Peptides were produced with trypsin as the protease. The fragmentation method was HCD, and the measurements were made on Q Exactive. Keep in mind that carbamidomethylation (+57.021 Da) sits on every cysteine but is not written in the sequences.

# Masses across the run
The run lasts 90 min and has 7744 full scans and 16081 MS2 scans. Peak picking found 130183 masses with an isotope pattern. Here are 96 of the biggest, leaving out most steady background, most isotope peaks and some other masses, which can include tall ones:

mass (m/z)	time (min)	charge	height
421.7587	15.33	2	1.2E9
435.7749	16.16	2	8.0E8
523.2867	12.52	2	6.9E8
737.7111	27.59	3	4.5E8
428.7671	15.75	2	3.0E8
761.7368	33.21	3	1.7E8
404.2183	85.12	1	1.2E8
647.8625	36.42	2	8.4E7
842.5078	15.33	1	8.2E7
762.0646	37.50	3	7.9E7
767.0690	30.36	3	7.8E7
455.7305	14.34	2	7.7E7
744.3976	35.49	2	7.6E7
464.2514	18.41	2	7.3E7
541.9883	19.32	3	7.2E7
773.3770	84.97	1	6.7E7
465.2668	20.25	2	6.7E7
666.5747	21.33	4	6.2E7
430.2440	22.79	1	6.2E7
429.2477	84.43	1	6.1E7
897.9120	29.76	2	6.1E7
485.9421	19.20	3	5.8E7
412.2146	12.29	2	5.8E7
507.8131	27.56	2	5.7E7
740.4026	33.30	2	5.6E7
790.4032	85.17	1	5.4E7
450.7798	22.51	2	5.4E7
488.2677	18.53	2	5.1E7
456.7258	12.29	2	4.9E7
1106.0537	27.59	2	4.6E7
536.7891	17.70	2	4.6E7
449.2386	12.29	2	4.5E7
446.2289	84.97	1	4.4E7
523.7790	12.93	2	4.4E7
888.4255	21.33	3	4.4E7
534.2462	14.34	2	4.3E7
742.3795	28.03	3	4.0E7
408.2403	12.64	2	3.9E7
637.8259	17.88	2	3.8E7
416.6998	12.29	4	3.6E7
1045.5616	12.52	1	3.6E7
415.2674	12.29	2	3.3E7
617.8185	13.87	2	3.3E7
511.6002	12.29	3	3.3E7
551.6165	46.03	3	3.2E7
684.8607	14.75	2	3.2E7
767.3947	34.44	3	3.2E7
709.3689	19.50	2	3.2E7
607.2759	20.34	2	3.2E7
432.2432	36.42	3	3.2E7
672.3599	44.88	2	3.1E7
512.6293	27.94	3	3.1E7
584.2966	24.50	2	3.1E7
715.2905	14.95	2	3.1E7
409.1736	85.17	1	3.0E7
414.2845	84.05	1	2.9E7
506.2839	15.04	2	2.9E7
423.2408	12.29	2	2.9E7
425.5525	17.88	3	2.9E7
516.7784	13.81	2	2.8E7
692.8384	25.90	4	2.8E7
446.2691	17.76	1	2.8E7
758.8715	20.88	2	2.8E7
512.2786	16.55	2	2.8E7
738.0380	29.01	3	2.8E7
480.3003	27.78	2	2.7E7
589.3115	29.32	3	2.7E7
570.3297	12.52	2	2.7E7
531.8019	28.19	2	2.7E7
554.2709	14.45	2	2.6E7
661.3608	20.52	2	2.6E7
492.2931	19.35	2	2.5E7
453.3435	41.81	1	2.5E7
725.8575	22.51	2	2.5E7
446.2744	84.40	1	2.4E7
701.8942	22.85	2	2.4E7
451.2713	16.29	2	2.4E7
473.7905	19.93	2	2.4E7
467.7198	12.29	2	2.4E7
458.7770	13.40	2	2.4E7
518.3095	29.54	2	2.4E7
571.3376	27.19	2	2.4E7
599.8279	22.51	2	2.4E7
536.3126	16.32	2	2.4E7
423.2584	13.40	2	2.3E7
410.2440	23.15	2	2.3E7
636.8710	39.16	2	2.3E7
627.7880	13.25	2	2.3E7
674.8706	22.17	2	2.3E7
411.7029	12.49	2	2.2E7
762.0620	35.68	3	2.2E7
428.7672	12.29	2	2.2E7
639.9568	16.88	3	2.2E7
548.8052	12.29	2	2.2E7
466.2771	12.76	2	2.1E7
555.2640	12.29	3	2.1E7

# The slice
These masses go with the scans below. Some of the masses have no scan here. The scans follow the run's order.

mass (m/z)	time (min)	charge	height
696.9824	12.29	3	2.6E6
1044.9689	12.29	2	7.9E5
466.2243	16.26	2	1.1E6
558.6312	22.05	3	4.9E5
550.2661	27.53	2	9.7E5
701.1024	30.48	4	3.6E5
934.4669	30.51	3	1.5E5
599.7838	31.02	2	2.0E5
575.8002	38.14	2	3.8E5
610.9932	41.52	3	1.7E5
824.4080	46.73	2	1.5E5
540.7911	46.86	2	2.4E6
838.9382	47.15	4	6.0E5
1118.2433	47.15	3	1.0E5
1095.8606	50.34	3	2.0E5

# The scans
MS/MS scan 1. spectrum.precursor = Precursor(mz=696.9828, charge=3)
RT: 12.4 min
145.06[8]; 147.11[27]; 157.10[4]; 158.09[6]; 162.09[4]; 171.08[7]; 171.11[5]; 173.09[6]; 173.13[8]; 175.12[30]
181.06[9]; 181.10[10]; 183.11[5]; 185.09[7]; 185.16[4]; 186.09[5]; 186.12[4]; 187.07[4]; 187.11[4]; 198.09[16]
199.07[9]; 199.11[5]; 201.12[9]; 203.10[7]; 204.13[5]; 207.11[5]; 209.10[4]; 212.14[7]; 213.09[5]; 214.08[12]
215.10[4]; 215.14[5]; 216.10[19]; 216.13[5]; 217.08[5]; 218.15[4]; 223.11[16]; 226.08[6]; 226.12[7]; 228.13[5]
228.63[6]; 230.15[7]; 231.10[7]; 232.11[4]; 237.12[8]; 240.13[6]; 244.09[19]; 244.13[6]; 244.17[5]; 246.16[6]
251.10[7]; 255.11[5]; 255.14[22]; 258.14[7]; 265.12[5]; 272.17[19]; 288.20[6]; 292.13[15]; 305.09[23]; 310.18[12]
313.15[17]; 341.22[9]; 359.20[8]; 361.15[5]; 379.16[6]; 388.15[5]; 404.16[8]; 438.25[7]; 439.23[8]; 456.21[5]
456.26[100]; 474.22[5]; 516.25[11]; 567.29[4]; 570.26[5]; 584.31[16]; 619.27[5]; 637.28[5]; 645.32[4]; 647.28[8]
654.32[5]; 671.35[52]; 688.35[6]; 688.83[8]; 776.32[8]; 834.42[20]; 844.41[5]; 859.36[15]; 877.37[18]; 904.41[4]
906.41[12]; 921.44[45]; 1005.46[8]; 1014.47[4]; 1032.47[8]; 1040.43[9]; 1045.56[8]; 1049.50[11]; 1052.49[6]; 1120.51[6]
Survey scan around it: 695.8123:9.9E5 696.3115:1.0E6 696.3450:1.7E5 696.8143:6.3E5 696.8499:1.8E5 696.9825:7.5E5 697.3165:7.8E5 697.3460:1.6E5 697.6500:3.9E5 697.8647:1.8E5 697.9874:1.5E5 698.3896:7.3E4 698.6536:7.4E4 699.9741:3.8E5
First choice: SGCVKDETYQSYSQPSPR
ID confidence: 0.99
Could also be: none in contention
Interpreted peaks:
175.12 y1+
272.17 y2+
359.20 y3+
456.26 y4+
228.63 y4++
584.31 y5+
671.35 y6+
834.42 y7+
921.44 y8+
1049.50 y9+
145.06 b2+
305.09 b3+
404.16 b4+
647.28 b6+
776.32 b7+
877.37 b8+
1040.43 b9+
158.09 y1-NH3+
255.14 y2-NH3+
438.25 y4-H2O+
439.23 y4-NH3+
567.29 y5-NH3+
654.32 y6-NH3+
904.41 y8-NH3+
1032.47 y9-NH3+
516.25 y9-H2O++
859.36 b8-H2O+
619.27 b11-H2O++
157.10 int. PS-CO
185.09 int. PS
198.09 int. QS-H2O
203.10 int. ET-CO
213.09 int. ET-H2O
216.10 int. QS
216.13 int. KD-CO
223.11 int. SY-CO
226.12 int. QP
231.10 int. ET
237.12 int. TY-CO
244.13 int. KD
251.10 int. SY
265.12 int. TY
292.13 int. YQ
313.15 int. SQP
361.15 int. YQS-H2O
379.16 int. YQS
474.22 int. KDET

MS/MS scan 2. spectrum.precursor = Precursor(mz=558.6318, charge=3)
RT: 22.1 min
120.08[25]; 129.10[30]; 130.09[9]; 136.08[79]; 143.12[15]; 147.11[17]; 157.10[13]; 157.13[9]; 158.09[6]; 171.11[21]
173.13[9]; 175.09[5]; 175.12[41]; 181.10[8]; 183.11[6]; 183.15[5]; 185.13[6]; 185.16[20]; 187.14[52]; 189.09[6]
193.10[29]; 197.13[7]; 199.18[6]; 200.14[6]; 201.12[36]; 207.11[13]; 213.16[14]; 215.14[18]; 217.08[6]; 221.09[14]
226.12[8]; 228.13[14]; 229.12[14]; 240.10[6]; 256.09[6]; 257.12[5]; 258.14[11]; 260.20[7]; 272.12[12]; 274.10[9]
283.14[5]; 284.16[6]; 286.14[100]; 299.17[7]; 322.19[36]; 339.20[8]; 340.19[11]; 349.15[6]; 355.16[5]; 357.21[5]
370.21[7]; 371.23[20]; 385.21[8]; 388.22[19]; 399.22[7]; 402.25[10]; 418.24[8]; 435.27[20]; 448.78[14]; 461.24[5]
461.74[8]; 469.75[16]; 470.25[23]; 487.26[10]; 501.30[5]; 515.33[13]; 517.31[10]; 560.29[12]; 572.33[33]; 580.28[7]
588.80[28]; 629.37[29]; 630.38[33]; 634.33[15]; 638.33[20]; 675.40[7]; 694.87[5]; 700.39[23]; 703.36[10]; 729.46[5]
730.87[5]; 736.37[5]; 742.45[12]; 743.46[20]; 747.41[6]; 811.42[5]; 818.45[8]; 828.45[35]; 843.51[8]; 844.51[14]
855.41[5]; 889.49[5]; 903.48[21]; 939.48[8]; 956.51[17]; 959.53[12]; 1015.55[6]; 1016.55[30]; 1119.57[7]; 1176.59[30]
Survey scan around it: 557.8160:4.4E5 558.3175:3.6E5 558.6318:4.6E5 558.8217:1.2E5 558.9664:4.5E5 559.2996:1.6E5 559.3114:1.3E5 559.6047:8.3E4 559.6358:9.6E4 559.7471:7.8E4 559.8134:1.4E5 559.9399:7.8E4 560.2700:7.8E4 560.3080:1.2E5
First choice: LGDLVGYQQQHIFR
ID confidence: 0.99
Could also be: none in contention
Interpreted peaks:
175.12 y1+
322.19 y2+
435.27 y3+
572.33 y4+
700.39 y5+
828.45 y6+
956.51 y7+
1119.57 y8+
560.29 y8++
1176.59 y9+
588.80 y9++
638.33 y10++
694.87 y11++
171.11 b2+
286.14 b3+
399.22 b4+
158.09 y1-NH3+
418.24 y3-NH3+
811.42 y6-NH3+
939.48 y7-NH3+
470.25 y7-NH3++
580.28 y9-NH3++
143.12 a2+
258.14 a3+
371.23 a4+
129.10 int. VG-CO
157.10 int. VG
185.16 int. LV-CO
193.10 int. GY-CO
201.12 int. DL-CO
213.16 int. LV
221.09 int. GY
229.12 int. DL
257.12 int. QQ
349.15 int. GYQ
385.21 int. GDLV
120.08 imm. F
136.08 imm. Y

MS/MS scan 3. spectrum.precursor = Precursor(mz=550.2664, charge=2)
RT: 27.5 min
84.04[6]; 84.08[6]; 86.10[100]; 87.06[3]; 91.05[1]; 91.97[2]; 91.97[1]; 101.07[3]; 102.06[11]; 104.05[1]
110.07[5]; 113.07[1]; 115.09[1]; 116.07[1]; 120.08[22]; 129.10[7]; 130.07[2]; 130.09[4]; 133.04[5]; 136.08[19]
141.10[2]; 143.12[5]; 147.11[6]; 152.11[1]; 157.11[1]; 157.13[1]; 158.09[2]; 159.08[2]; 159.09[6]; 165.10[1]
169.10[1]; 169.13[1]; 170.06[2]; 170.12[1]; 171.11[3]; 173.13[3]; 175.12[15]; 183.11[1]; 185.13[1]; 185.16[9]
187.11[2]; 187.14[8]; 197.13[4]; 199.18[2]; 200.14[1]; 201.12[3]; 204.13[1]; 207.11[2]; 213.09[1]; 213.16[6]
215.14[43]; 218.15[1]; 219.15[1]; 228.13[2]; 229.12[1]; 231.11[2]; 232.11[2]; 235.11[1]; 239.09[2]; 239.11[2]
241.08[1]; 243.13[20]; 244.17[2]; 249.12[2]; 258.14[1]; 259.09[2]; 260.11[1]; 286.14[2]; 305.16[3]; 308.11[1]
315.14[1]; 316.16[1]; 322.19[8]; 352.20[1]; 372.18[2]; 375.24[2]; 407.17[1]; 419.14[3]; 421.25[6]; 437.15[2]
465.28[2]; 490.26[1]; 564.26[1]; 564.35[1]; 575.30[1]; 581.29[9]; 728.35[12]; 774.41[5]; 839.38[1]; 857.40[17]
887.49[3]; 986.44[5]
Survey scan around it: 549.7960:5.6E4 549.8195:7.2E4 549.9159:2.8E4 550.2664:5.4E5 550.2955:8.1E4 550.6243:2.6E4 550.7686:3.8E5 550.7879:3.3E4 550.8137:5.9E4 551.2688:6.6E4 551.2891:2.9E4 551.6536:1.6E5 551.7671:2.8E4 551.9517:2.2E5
First choice: LEEFCVFR
ID confidence: 0.99
Could also be: none in contention
Interpreted peaks:
175.12 y1+
322.19 y2+
421.25 y3+
581.29 y4+
728.35 y5+
857.40 y6+
986.44 y7+
243.13 b2+
372.18 b3+
157.11 y1-H2O+
158.09 y1-NH3+
305.16 y2-NH3+
564.26 y4-NH3+
839.38 y6-H2O+
215.14 a2+
232.11 int. CV-CO
241.08 int. EE-H2O
259.09 int. EE
260.11 int. CV
308.11 int. FC
407.17 int. FCV
419.14 int. EFC-H2O
437.15 int. EFC
84.04 imm. E-H2O
86.10 imm. L/I
102.06 imm. E
120.08 imm. F
133.04 imm. C(cam)
Probable second peptide in the scan: VLIGNIDLSR (2+), giving b2+ 213.16, y3+ 375.24, y4+ 490.26, y7+ 774.41, y8+ 887.49

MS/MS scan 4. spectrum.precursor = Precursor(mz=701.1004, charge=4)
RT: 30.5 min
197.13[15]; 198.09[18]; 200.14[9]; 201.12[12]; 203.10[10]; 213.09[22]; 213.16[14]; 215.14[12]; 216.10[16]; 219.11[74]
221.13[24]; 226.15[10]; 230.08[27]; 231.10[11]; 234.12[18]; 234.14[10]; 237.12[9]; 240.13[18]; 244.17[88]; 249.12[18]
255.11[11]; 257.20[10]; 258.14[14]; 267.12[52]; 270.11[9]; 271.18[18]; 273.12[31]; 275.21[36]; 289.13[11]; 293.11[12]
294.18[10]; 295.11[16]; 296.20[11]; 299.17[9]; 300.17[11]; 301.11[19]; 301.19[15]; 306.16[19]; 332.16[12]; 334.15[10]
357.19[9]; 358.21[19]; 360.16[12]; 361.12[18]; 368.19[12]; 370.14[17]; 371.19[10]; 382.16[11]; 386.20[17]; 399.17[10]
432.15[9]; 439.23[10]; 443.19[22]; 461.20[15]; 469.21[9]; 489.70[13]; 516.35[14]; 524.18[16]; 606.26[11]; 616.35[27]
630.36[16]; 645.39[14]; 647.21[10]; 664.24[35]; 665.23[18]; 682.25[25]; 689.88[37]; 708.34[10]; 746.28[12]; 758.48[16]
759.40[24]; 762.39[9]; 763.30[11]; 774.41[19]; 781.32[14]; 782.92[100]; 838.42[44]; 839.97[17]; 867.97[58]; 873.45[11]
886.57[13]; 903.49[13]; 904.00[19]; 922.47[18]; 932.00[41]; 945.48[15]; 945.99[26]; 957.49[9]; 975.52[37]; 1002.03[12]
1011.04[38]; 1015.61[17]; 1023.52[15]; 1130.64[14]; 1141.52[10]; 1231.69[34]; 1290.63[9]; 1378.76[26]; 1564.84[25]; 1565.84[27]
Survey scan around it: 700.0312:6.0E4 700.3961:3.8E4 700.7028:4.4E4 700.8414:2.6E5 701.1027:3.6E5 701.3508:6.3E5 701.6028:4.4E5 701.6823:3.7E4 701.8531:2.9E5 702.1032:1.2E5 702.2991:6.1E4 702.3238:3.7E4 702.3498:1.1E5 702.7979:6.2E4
First choice: YMNDASVASGAGIWFTDEKLEQIKK
ID confidence: 0.99
Could also be: none in contention
Interpreted peaks:
275.21 y2+
516.35 y4+
645.39 y5+
758.48 y6+
886.57 y7+
296.20 y7+++
1015.61 y8+
1130.64 y9+
1231.69 y10+
616.35 y10++
1378.76 y11+
689.88 y11++
1564.84 y12+
782.92 y12++
867.97 y14++
903.49 y15++
932.00 y16++
975.52 y17++
1011.04 y18++
295.11 b2+
524.18 b4+
682.25 b6+
781.32 b7+
257.20 y2-H2O+
774.41 y12-NH3++
1002.03 y18-H2O++
664.24 b6-H2O+
267.12 a2+
198.09 int. ASG-H2O
216.10 int. ASG
221.13 int. FT-CO
230.08 int. ND
240.13 int. EK-H2O
249.12 int. FT
258.14 int. EK
273.12 int. SGAG
299.17 int. GAGI
300.17 int. IW
301.11 int. NDA
306.16 int. WF-CO
334.15 int. WF
357.19 int. GIW
361.12 int. MND
371.19 int. LEQ
432.15 int. MNDA
904.00 y15++ isotope
1565.84 y12+ isotope

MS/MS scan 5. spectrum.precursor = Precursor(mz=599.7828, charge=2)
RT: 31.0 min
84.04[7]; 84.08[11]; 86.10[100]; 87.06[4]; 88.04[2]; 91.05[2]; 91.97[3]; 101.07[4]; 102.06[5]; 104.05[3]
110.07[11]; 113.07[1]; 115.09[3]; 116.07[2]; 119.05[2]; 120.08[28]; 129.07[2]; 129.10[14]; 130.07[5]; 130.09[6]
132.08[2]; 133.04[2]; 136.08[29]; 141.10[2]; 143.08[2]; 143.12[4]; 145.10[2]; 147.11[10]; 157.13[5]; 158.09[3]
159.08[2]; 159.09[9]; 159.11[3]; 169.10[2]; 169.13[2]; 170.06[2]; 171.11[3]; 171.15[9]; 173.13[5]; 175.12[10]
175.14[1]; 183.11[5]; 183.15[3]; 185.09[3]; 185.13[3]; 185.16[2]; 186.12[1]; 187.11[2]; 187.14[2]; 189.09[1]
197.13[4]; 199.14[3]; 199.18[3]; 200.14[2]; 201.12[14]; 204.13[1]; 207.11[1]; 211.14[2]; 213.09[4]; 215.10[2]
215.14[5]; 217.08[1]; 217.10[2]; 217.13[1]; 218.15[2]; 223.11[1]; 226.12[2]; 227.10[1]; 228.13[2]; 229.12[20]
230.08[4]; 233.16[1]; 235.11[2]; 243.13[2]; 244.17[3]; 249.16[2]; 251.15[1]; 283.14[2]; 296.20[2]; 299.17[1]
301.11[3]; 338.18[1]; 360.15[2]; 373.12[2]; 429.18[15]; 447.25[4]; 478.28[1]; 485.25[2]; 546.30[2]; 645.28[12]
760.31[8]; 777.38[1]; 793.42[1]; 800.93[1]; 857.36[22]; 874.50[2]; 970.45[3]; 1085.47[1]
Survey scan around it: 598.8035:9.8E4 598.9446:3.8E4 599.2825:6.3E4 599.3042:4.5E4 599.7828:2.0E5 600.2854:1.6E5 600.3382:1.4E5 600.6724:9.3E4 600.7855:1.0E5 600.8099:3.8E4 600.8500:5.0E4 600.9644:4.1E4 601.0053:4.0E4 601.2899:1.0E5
First choice: LDLPDCFYR
ID confidence: 0.99
Could also be: none in contention
Interpreted peaks:
175.12 y1+
338.18 y2+
485.25 y3+
645.28 y4+
760.31 y5+
857.36 y6+
429.18 y6++
970.45 y7+
1085.47 y8+
229.12 b2+
158.09 y1-NH3+
201.12 a2+
183.15 int. LP-CO
185.09 int. PD-CO
211.14 int. LP
213.09 int. PD
373.12 int. PDC
86.10 imm. L/I
88.04 imm. D
120.08 imm. F
133.04 imm. C(cam)
136.08 imm. Y

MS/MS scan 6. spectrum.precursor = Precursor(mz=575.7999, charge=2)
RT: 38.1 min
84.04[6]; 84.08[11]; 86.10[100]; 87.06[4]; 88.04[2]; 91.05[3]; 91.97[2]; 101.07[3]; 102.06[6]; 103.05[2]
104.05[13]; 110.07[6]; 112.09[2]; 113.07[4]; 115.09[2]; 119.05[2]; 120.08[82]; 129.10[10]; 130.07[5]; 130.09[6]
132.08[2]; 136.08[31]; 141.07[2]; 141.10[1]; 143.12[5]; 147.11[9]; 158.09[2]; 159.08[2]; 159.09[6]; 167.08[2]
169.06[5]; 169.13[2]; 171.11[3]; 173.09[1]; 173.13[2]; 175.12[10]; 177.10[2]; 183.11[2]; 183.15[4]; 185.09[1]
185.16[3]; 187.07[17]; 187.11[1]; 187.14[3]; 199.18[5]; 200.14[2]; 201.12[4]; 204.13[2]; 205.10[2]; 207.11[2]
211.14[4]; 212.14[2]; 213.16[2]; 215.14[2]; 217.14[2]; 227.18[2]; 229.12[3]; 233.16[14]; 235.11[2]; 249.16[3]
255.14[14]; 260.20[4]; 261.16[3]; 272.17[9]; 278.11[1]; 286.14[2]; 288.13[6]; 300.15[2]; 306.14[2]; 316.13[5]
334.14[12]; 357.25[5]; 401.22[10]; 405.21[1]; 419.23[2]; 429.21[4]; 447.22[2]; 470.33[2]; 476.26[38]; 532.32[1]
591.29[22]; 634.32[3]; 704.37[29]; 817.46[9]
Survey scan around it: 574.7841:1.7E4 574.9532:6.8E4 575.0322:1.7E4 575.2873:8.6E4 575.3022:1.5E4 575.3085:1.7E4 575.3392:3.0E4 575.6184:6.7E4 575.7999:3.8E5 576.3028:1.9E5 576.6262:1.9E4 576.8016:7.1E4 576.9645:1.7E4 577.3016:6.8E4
First choice: EGFILDGFPR
ID confidence: 0.99
Could also be: none in contention
Interpreted peaks:
175.12 y1+
272.17 y2+
476.26 y4+
591.29 y5+
704.37 y6+
817.46 y7+
187.07 b2+
334.14 b3+
447.22 b4+
158.09 y1-NH3+
255.14 y2-NH3+
169.06 b2-H2O+
316.13 b3-H2O+
429.21 b4-H2O+
102.06 a1+
159.08 a2+
306.14 a3+
177.10 int. GF-CO
199.18 int. IL-CO
201.12 int. LD-CO
205.10 int. GF
227.18 int. IL
229.12 int. LD
233.16 int. FI-CO
261.16 int. FI
286.14 int. LDG
84.04 imm. E-H2O
86.10 imm. L/I
88.04 imm. D
112.09 imm. R-NH3
120.08 imm. F

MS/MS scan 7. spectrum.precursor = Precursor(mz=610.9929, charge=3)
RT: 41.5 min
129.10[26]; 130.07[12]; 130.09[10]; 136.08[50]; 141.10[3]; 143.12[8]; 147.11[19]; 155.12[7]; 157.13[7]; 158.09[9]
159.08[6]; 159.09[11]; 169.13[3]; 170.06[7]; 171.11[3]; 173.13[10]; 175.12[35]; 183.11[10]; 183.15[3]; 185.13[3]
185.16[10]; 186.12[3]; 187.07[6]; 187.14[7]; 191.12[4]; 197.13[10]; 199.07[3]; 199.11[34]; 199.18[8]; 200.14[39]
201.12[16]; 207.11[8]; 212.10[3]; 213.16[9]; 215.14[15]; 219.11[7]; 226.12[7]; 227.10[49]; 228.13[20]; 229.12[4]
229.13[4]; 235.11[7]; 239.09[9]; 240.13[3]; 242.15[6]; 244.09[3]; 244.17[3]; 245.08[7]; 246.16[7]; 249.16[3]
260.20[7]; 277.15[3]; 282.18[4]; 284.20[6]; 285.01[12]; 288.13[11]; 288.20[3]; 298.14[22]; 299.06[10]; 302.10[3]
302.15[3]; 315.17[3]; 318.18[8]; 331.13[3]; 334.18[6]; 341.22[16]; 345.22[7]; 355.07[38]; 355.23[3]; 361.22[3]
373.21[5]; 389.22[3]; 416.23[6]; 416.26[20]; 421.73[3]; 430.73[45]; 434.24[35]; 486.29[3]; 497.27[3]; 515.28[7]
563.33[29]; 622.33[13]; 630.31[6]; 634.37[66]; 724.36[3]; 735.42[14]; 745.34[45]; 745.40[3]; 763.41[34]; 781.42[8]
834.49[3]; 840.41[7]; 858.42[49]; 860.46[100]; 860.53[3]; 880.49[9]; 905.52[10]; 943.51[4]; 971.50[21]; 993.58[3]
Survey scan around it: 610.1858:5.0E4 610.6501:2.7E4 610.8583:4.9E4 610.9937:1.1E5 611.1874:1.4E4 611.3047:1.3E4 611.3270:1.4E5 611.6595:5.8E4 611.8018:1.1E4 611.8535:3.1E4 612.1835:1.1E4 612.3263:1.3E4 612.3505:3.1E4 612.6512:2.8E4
First choice: KGESLDDLLPEAFAVAR
ID confidence: 0.99
Could also be: none in contention
Interpreted peaks:
175.12 y1+
246.16 y2+
345.22 y3+
416.26 y4+
563.33 y5+
634.37 y6+
763.41 y7+
860.46 y8+
430.73 y8++
186.12 b2+
315.17 b3+
515.28 b5+
630.31 b6+
745.34 b7+
858.42 b8+
971.50 b9+
158.09 y1-NH3+
229.13 y2-NH3+
745.40 y7-H2O+
421.73 y8-H2O++
298.14 b3-NH3+
497.27 b5-H2O+
840.41 b8-H2O+
943.51 a9+
143.12 int. AV-CO
159.08 int. GE-CO
171.11 int. AV
173.13 int. SL-CO
183.11 int. SL-H2O
187.07 int. GE
191.12 int. AF-CO
199.11 int. PE-CO
201.12 int. SL
219.11 int. AF
227.10 int. PE
229.12 int. LD
242.15 int. AVA
318.18 int. FAV
389.22 int. AFAV

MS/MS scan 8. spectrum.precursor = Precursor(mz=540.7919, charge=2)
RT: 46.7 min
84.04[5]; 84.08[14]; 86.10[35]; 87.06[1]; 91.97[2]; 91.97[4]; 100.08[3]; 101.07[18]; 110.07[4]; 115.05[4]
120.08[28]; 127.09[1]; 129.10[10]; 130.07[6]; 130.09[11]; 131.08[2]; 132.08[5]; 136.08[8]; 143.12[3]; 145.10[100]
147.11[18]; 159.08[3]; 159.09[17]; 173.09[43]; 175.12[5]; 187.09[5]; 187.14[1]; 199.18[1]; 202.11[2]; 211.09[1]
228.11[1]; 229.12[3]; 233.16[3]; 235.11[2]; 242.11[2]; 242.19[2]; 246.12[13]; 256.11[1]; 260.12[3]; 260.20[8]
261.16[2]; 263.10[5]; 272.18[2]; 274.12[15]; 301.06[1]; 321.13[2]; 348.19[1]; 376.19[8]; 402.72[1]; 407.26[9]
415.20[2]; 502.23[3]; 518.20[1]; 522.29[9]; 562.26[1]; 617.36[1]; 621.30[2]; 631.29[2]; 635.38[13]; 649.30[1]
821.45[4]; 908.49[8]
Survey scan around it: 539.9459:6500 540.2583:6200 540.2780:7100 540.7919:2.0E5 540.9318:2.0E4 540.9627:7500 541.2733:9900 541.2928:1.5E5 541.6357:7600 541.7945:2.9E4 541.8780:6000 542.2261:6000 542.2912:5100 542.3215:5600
First choice: TASWLDFLK
ID confidence: 0.99
Could also be: none in contention
Interpreted peaks:
147.11 y1+
260.20 y2+
407.26 y3+
522.29 y4+
635.38 y5+
821.45 y6+
908.49 y7+
173.09 b2+
260.12 b3+
129.10 y1-H2O+
130.09 y1-NH3+
242.19 y2-H2O+
617.36 y5-H2O+
402.72 y6-NH3++
242.11 b3-H2O+
145.10 a2+
131.08 int. AS-CO
159.08 int. AS
229.12 int. LD
233.16 int. FL-CO
235.11 int. DF-CO
246.12 int. SW-CO
256.11 int. SW-H2O
261.16 int. FL
263.10 int. DF
274.12 int. SW
376.19 int. LDF
415.20 int. WLD
502.23 int. SWLD
562.26 int. WLDF
84.08 imm. K-NH3
86.10 imm. L/I
120.08 imm. F
159.09 imm. W

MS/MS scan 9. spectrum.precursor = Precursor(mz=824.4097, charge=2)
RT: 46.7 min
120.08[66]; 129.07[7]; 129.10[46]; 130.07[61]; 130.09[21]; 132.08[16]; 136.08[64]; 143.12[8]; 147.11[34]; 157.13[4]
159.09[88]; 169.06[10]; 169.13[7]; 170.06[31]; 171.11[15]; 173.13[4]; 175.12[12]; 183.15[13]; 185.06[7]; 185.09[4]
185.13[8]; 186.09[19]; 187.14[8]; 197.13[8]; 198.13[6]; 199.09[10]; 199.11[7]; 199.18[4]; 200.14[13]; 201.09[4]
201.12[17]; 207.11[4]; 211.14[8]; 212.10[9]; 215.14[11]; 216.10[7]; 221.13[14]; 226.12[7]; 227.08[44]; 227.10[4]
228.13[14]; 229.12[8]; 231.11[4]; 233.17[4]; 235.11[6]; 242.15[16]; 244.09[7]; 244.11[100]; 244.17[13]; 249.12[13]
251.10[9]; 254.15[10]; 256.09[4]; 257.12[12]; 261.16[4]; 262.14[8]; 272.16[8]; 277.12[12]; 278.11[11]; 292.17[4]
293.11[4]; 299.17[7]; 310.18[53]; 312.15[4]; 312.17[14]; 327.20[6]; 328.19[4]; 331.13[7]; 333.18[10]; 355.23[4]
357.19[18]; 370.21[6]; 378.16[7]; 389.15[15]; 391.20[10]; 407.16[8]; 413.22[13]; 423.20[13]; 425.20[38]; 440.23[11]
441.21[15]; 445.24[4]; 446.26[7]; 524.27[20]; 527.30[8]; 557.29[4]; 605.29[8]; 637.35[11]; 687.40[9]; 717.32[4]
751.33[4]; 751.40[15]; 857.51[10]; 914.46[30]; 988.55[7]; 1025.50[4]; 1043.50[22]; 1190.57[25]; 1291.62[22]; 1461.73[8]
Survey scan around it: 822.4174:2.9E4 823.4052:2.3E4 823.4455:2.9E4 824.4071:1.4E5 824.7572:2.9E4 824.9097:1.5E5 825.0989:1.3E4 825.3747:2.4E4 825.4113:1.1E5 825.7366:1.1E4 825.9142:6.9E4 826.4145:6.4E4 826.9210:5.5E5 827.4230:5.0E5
First choice: WGLTYEFNLVDYK
ID confidence: 0.99
Could also be: none in contention
Interpreted peaks:
147.11 y1+
310.18 y2+
425.20 y3+
524.27 y4+
637.35 y5+
751.40 y6+
1190.57 y9+
1291.62 y10+
1461.73 y12+
244.11 b2+
357.19 b3+
129.10 y1-H2O+
130.09 y1-NH3+
292.17 y2-H2O+
440.23 b4-H2O+
143.12 int. GL-CO
171.11 int. GL
187.14 int. LT-CO
197.13 int. LT-H2O
200.14 int. NL-CO
215.14 int. LT
228.13 int. NL
249.12 int. EF-CO
254.15 int. GLT-H2O
272.16 int. GLT
277.12 int. EF
293.11 int. YE
327.20 int. NLV
328.19 int. LVD
378.16 int. VDY
120.08 imm. F
136.08 imm. Y
159.09 imm. W

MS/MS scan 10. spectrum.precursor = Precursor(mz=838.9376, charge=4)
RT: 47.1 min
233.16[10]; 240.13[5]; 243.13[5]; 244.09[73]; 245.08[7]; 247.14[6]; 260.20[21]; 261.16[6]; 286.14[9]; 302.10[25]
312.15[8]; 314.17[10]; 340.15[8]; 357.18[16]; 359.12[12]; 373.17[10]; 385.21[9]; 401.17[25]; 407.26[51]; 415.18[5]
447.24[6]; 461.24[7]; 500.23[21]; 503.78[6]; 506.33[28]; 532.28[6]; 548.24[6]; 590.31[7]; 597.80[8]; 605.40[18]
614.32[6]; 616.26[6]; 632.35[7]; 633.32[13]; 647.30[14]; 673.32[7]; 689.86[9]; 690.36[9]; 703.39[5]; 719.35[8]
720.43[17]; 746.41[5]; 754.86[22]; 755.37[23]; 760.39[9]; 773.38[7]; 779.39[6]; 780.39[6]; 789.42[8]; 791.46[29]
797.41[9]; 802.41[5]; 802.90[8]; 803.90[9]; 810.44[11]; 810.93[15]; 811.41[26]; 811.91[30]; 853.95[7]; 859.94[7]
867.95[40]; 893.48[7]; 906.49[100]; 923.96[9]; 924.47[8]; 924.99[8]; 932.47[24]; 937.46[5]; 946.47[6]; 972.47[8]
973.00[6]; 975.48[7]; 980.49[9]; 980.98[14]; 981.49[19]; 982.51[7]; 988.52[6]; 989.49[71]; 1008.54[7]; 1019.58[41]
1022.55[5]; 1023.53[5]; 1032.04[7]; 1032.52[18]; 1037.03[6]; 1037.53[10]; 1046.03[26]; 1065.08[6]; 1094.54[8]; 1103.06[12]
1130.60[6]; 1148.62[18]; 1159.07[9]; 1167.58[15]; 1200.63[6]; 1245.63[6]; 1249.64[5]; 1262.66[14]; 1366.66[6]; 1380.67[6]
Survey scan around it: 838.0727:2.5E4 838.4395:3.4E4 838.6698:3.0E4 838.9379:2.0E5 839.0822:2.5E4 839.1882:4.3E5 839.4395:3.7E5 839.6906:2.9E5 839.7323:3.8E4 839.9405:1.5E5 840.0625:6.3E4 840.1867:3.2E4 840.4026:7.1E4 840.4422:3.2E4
First choice: NEDGSLLFRPGGHGALIENLNEIDADVVFIK
ID confidence: 0.99
Could also be: none in contention
Interpreted peaks:
260.20 y2+
407.26 y3+
506.33 y4+
605.40 y5+
720.43 y6+
791.46 y7+
906.49 y8+
1019.58 y9+
1148.62 y10+
1262.66 y11+
244.09 b2+
359.12 b3+
616.26 b6+
1032.52 b9+
1380.67 b13+
719.35 b14++
754.86 b15++
811.41 b16++
867.95 b17++
932.47 b18++
989.49 b19++
1046.03 b20++
1103.06 b21++
1167.58 b22++
1130.60 y10-H2O+
1245.63 y11-NH3+
802.90 b16-NH3++
923.96 b18-NH3++
980.49 b19-H2O++
980.98 b19-NH3++
1037.03 b20-H2O++
1037.53 b20-NH3++
1094.54 b21-NH3++
1159.07 b22-NH3++
233.16 int. LF-CO
243.13 int. IE
245.08 int. ED
247.14 int. VF
261.16 int. LF
286.14 int. ADV
302.10 int. EDG
314.17 int. DVV
357.18 int. IEN
373.17 int. DGSL
385.21 int. ADVV
401.17 int. DADV
415.18 int. IDAD
461.24 int. DVVF
755.37 b15++ isotope
811.91 b16++ isotope
981.49 b19-NH3++ isotope

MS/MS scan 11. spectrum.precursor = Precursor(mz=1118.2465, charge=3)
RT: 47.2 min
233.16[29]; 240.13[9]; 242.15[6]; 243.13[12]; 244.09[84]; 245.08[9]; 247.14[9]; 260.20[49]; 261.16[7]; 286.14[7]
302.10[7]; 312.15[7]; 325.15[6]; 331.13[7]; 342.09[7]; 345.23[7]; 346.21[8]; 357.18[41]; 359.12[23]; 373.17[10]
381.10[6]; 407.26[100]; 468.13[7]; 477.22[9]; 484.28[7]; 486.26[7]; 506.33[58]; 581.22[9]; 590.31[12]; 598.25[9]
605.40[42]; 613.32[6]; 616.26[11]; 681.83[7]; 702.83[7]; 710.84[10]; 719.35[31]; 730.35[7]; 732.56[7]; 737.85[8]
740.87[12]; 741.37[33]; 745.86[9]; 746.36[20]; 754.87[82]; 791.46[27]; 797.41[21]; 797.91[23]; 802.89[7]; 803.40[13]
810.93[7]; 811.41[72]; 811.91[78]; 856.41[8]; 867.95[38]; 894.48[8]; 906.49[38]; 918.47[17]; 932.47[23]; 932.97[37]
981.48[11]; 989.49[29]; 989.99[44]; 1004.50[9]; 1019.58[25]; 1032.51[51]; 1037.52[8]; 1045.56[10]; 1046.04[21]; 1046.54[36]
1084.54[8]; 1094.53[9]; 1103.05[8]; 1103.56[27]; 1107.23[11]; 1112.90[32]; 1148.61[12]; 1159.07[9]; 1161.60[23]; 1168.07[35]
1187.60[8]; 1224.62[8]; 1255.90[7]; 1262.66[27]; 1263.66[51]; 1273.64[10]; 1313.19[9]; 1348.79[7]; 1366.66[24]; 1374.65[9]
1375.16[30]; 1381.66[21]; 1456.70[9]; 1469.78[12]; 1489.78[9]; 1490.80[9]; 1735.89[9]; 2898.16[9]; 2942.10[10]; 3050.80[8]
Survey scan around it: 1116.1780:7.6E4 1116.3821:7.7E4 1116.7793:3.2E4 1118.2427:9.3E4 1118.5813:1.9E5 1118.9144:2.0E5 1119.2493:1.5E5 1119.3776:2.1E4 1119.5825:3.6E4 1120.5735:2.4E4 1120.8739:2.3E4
Same neutral mass as scan 10, at another charge and at about the same time. Recurring here: scan 10's y3+, y4+, y5+, y7+, y8+, y9+, y10+ and y11+.
First choice: NEDGSLLFRPGGHGALIENLNEIDADVVFIK
ID confidence: 0.99
Could also be: none in contention
Interpreted peaks:
260.20 y2+
407.26 y3+
506.33 y4+
605.40 y5+
791.46 y7+
906.49 y8+
1019.58 y9+
1148.61 y10+
1262.66 y11+
1489.78 y13+
244.09 b2+
359.12 b3+
616.26 b6+
1032.51 b9+
719.35 b14++
754.87 b15++
811.41 b16++
867.95 b17++
932.47 b18++
989.49 b19++
1046.04 b20++
1103.05 b21++
1374.65 b26++
342.09 b3-NH3+
598.25 b6-H2O+
681.83 b13-H2O++
710.84 b14-NH3++
745.86 b15-H2O++
746.36 b15-NH3++
802.89 b16-NH3++
1037.52 b20-NH3++
1094.53 b21-NH3++
1159.07 b22-NH3++
233.16 int. LF-CO
242.15 int. GAL
243.13 int. IE
245.08 int. ED
247.14 int. VF
261.16 int. LF
286.14 int. ADV
302.10 int. EDG
346.21 int. VVF
357.18 int. IEN
373.17 int. DGSL
477.22 int. PGGHGA
803.40 b16-NH3++ isotope
811.91 b16++ isotope
932.97 b18++ isotope
989.99 b19++ isotope
1046.54 b20++ isotope
1375.16 b26++ isotope

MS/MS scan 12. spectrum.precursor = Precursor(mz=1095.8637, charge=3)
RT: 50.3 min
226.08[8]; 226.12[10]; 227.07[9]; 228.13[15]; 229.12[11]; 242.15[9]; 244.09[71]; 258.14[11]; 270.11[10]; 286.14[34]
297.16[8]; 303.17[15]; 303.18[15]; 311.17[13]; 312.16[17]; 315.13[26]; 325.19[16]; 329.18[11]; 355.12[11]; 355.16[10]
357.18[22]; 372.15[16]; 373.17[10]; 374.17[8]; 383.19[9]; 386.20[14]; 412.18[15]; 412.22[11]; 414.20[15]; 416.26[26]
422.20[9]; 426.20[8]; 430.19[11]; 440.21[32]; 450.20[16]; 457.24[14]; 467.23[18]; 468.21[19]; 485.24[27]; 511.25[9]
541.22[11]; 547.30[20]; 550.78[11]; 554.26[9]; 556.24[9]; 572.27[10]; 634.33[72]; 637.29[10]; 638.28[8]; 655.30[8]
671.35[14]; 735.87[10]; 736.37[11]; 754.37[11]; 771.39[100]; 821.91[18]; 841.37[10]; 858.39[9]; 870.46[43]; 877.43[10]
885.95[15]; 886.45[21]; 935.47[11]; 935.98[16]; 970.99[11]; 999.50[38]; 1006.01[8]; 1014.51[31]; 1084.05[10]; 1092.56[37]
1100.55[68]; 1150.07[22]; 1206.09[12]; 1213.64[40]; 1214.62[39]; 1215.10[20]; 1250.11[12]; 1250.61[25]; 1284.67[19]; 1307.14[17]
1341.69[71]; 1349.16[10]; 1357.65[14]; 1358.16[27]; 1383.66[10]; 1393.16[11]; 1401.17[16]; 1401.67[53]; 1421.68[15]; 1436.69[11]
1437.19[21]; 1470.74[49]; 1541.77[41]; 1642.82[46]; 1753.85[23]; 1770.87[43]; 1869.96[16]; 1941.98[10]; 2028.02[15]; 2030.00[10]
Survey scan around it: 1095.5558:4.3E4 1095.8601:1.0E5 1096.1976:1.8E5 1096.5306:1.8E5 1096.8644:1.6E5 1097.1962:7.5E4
First choice: GLDQASTNAS[Formyl]DGISAVQTAEGALTEVHSMLQR
ID confidence: 0.85
Could also be: none in contention
Interpreted peaks:
303.18 y2+
416.26 y3+
547.30 y4+
634.33 y5+
771.39 y6+
386.20 y6++
870.46 y7+
999.50 y8+
1100.55 y9+
550.78 y9++
1213.64 y10+
1284.67 y11+
1341.69 y12+
671.35 y12++
1470.74 y13+
735.87 y13++
1541.77 y14+
1642.82 y15+
821.91 y15++
1770.87 y16+
885.95 y16++
1869.96 y17+
935.47 y17++
970.99 y18++
2028.02 y19+
1014.51 y19++
1250.11 y24++
1307.14 y25++
1357.65 y26++
1401.17 y27++
1436.69 y28++
286.14 b3+
414.20 b4+
485.24 b5+
572.27 b6+
858.39 b9+
754.37 y6-NH3+
1753.85 y16-NH3+
877.43 y16-NH3++
1006.01 y19-NH3++
467.23 b5-H2O+
468.21 b5-NH3+
554.26 b6-H2O+
655.30 b7-H2O+
841.37 b9-NH3+
258.14 a3+
457.24 a5+
228.13 int. VQ
229.12 int. LD
242.15 int. LQ
244.09 int. DQ
311.17 int. VQT-H2O
315.13 int. DQA
329.18 int. VQT
357.18 int. LDQ
373.17 int. DGIS
374.17 int. ASTN
430.19 int. QTAE
736.37 y13++ isotope
886.45 y16++ isotope
935.98 y17++ isotope
1250.61 y24++ isotope
1358.16 y26++ isotope
1437.19 y28++ isotope

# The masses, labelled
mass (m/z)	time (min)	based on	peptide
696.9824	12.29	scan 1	SGCVKDETYQSYSQPSPR
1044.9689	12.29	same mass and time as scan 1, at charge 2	SGCVKDETYQSYSQPSPR
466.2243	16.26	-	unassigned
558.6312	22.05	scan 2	LGDLVGYQQQHIFR
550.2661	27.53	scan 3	LEEFCVFR
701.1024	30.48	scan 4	YMNDASVASGAGIWFTDEKLEQIKK
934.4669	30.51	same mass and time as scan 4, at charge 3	YMNDASVASGAGIWFTDEKLEQIKK
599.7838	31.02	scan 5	LDLPDCFYR
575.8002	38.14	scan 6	EGFILDGFPR
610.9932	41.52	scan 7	KGESLDDLLPEAFAVAR
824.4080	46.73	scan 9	WGLTYEFNLVDYK
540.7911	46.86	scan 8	TASWLDFLK
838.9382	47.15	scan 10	NEDGSLLFRPGGHGALIENLNEIDADVVFIK
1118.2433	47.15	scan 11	NEDGSLLFRPGGHGALIENLNEIDADVVFIK
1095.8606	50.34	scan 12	GLDQASTNAS[Formyl]DGISAVQTAEGALTEVHSMLQR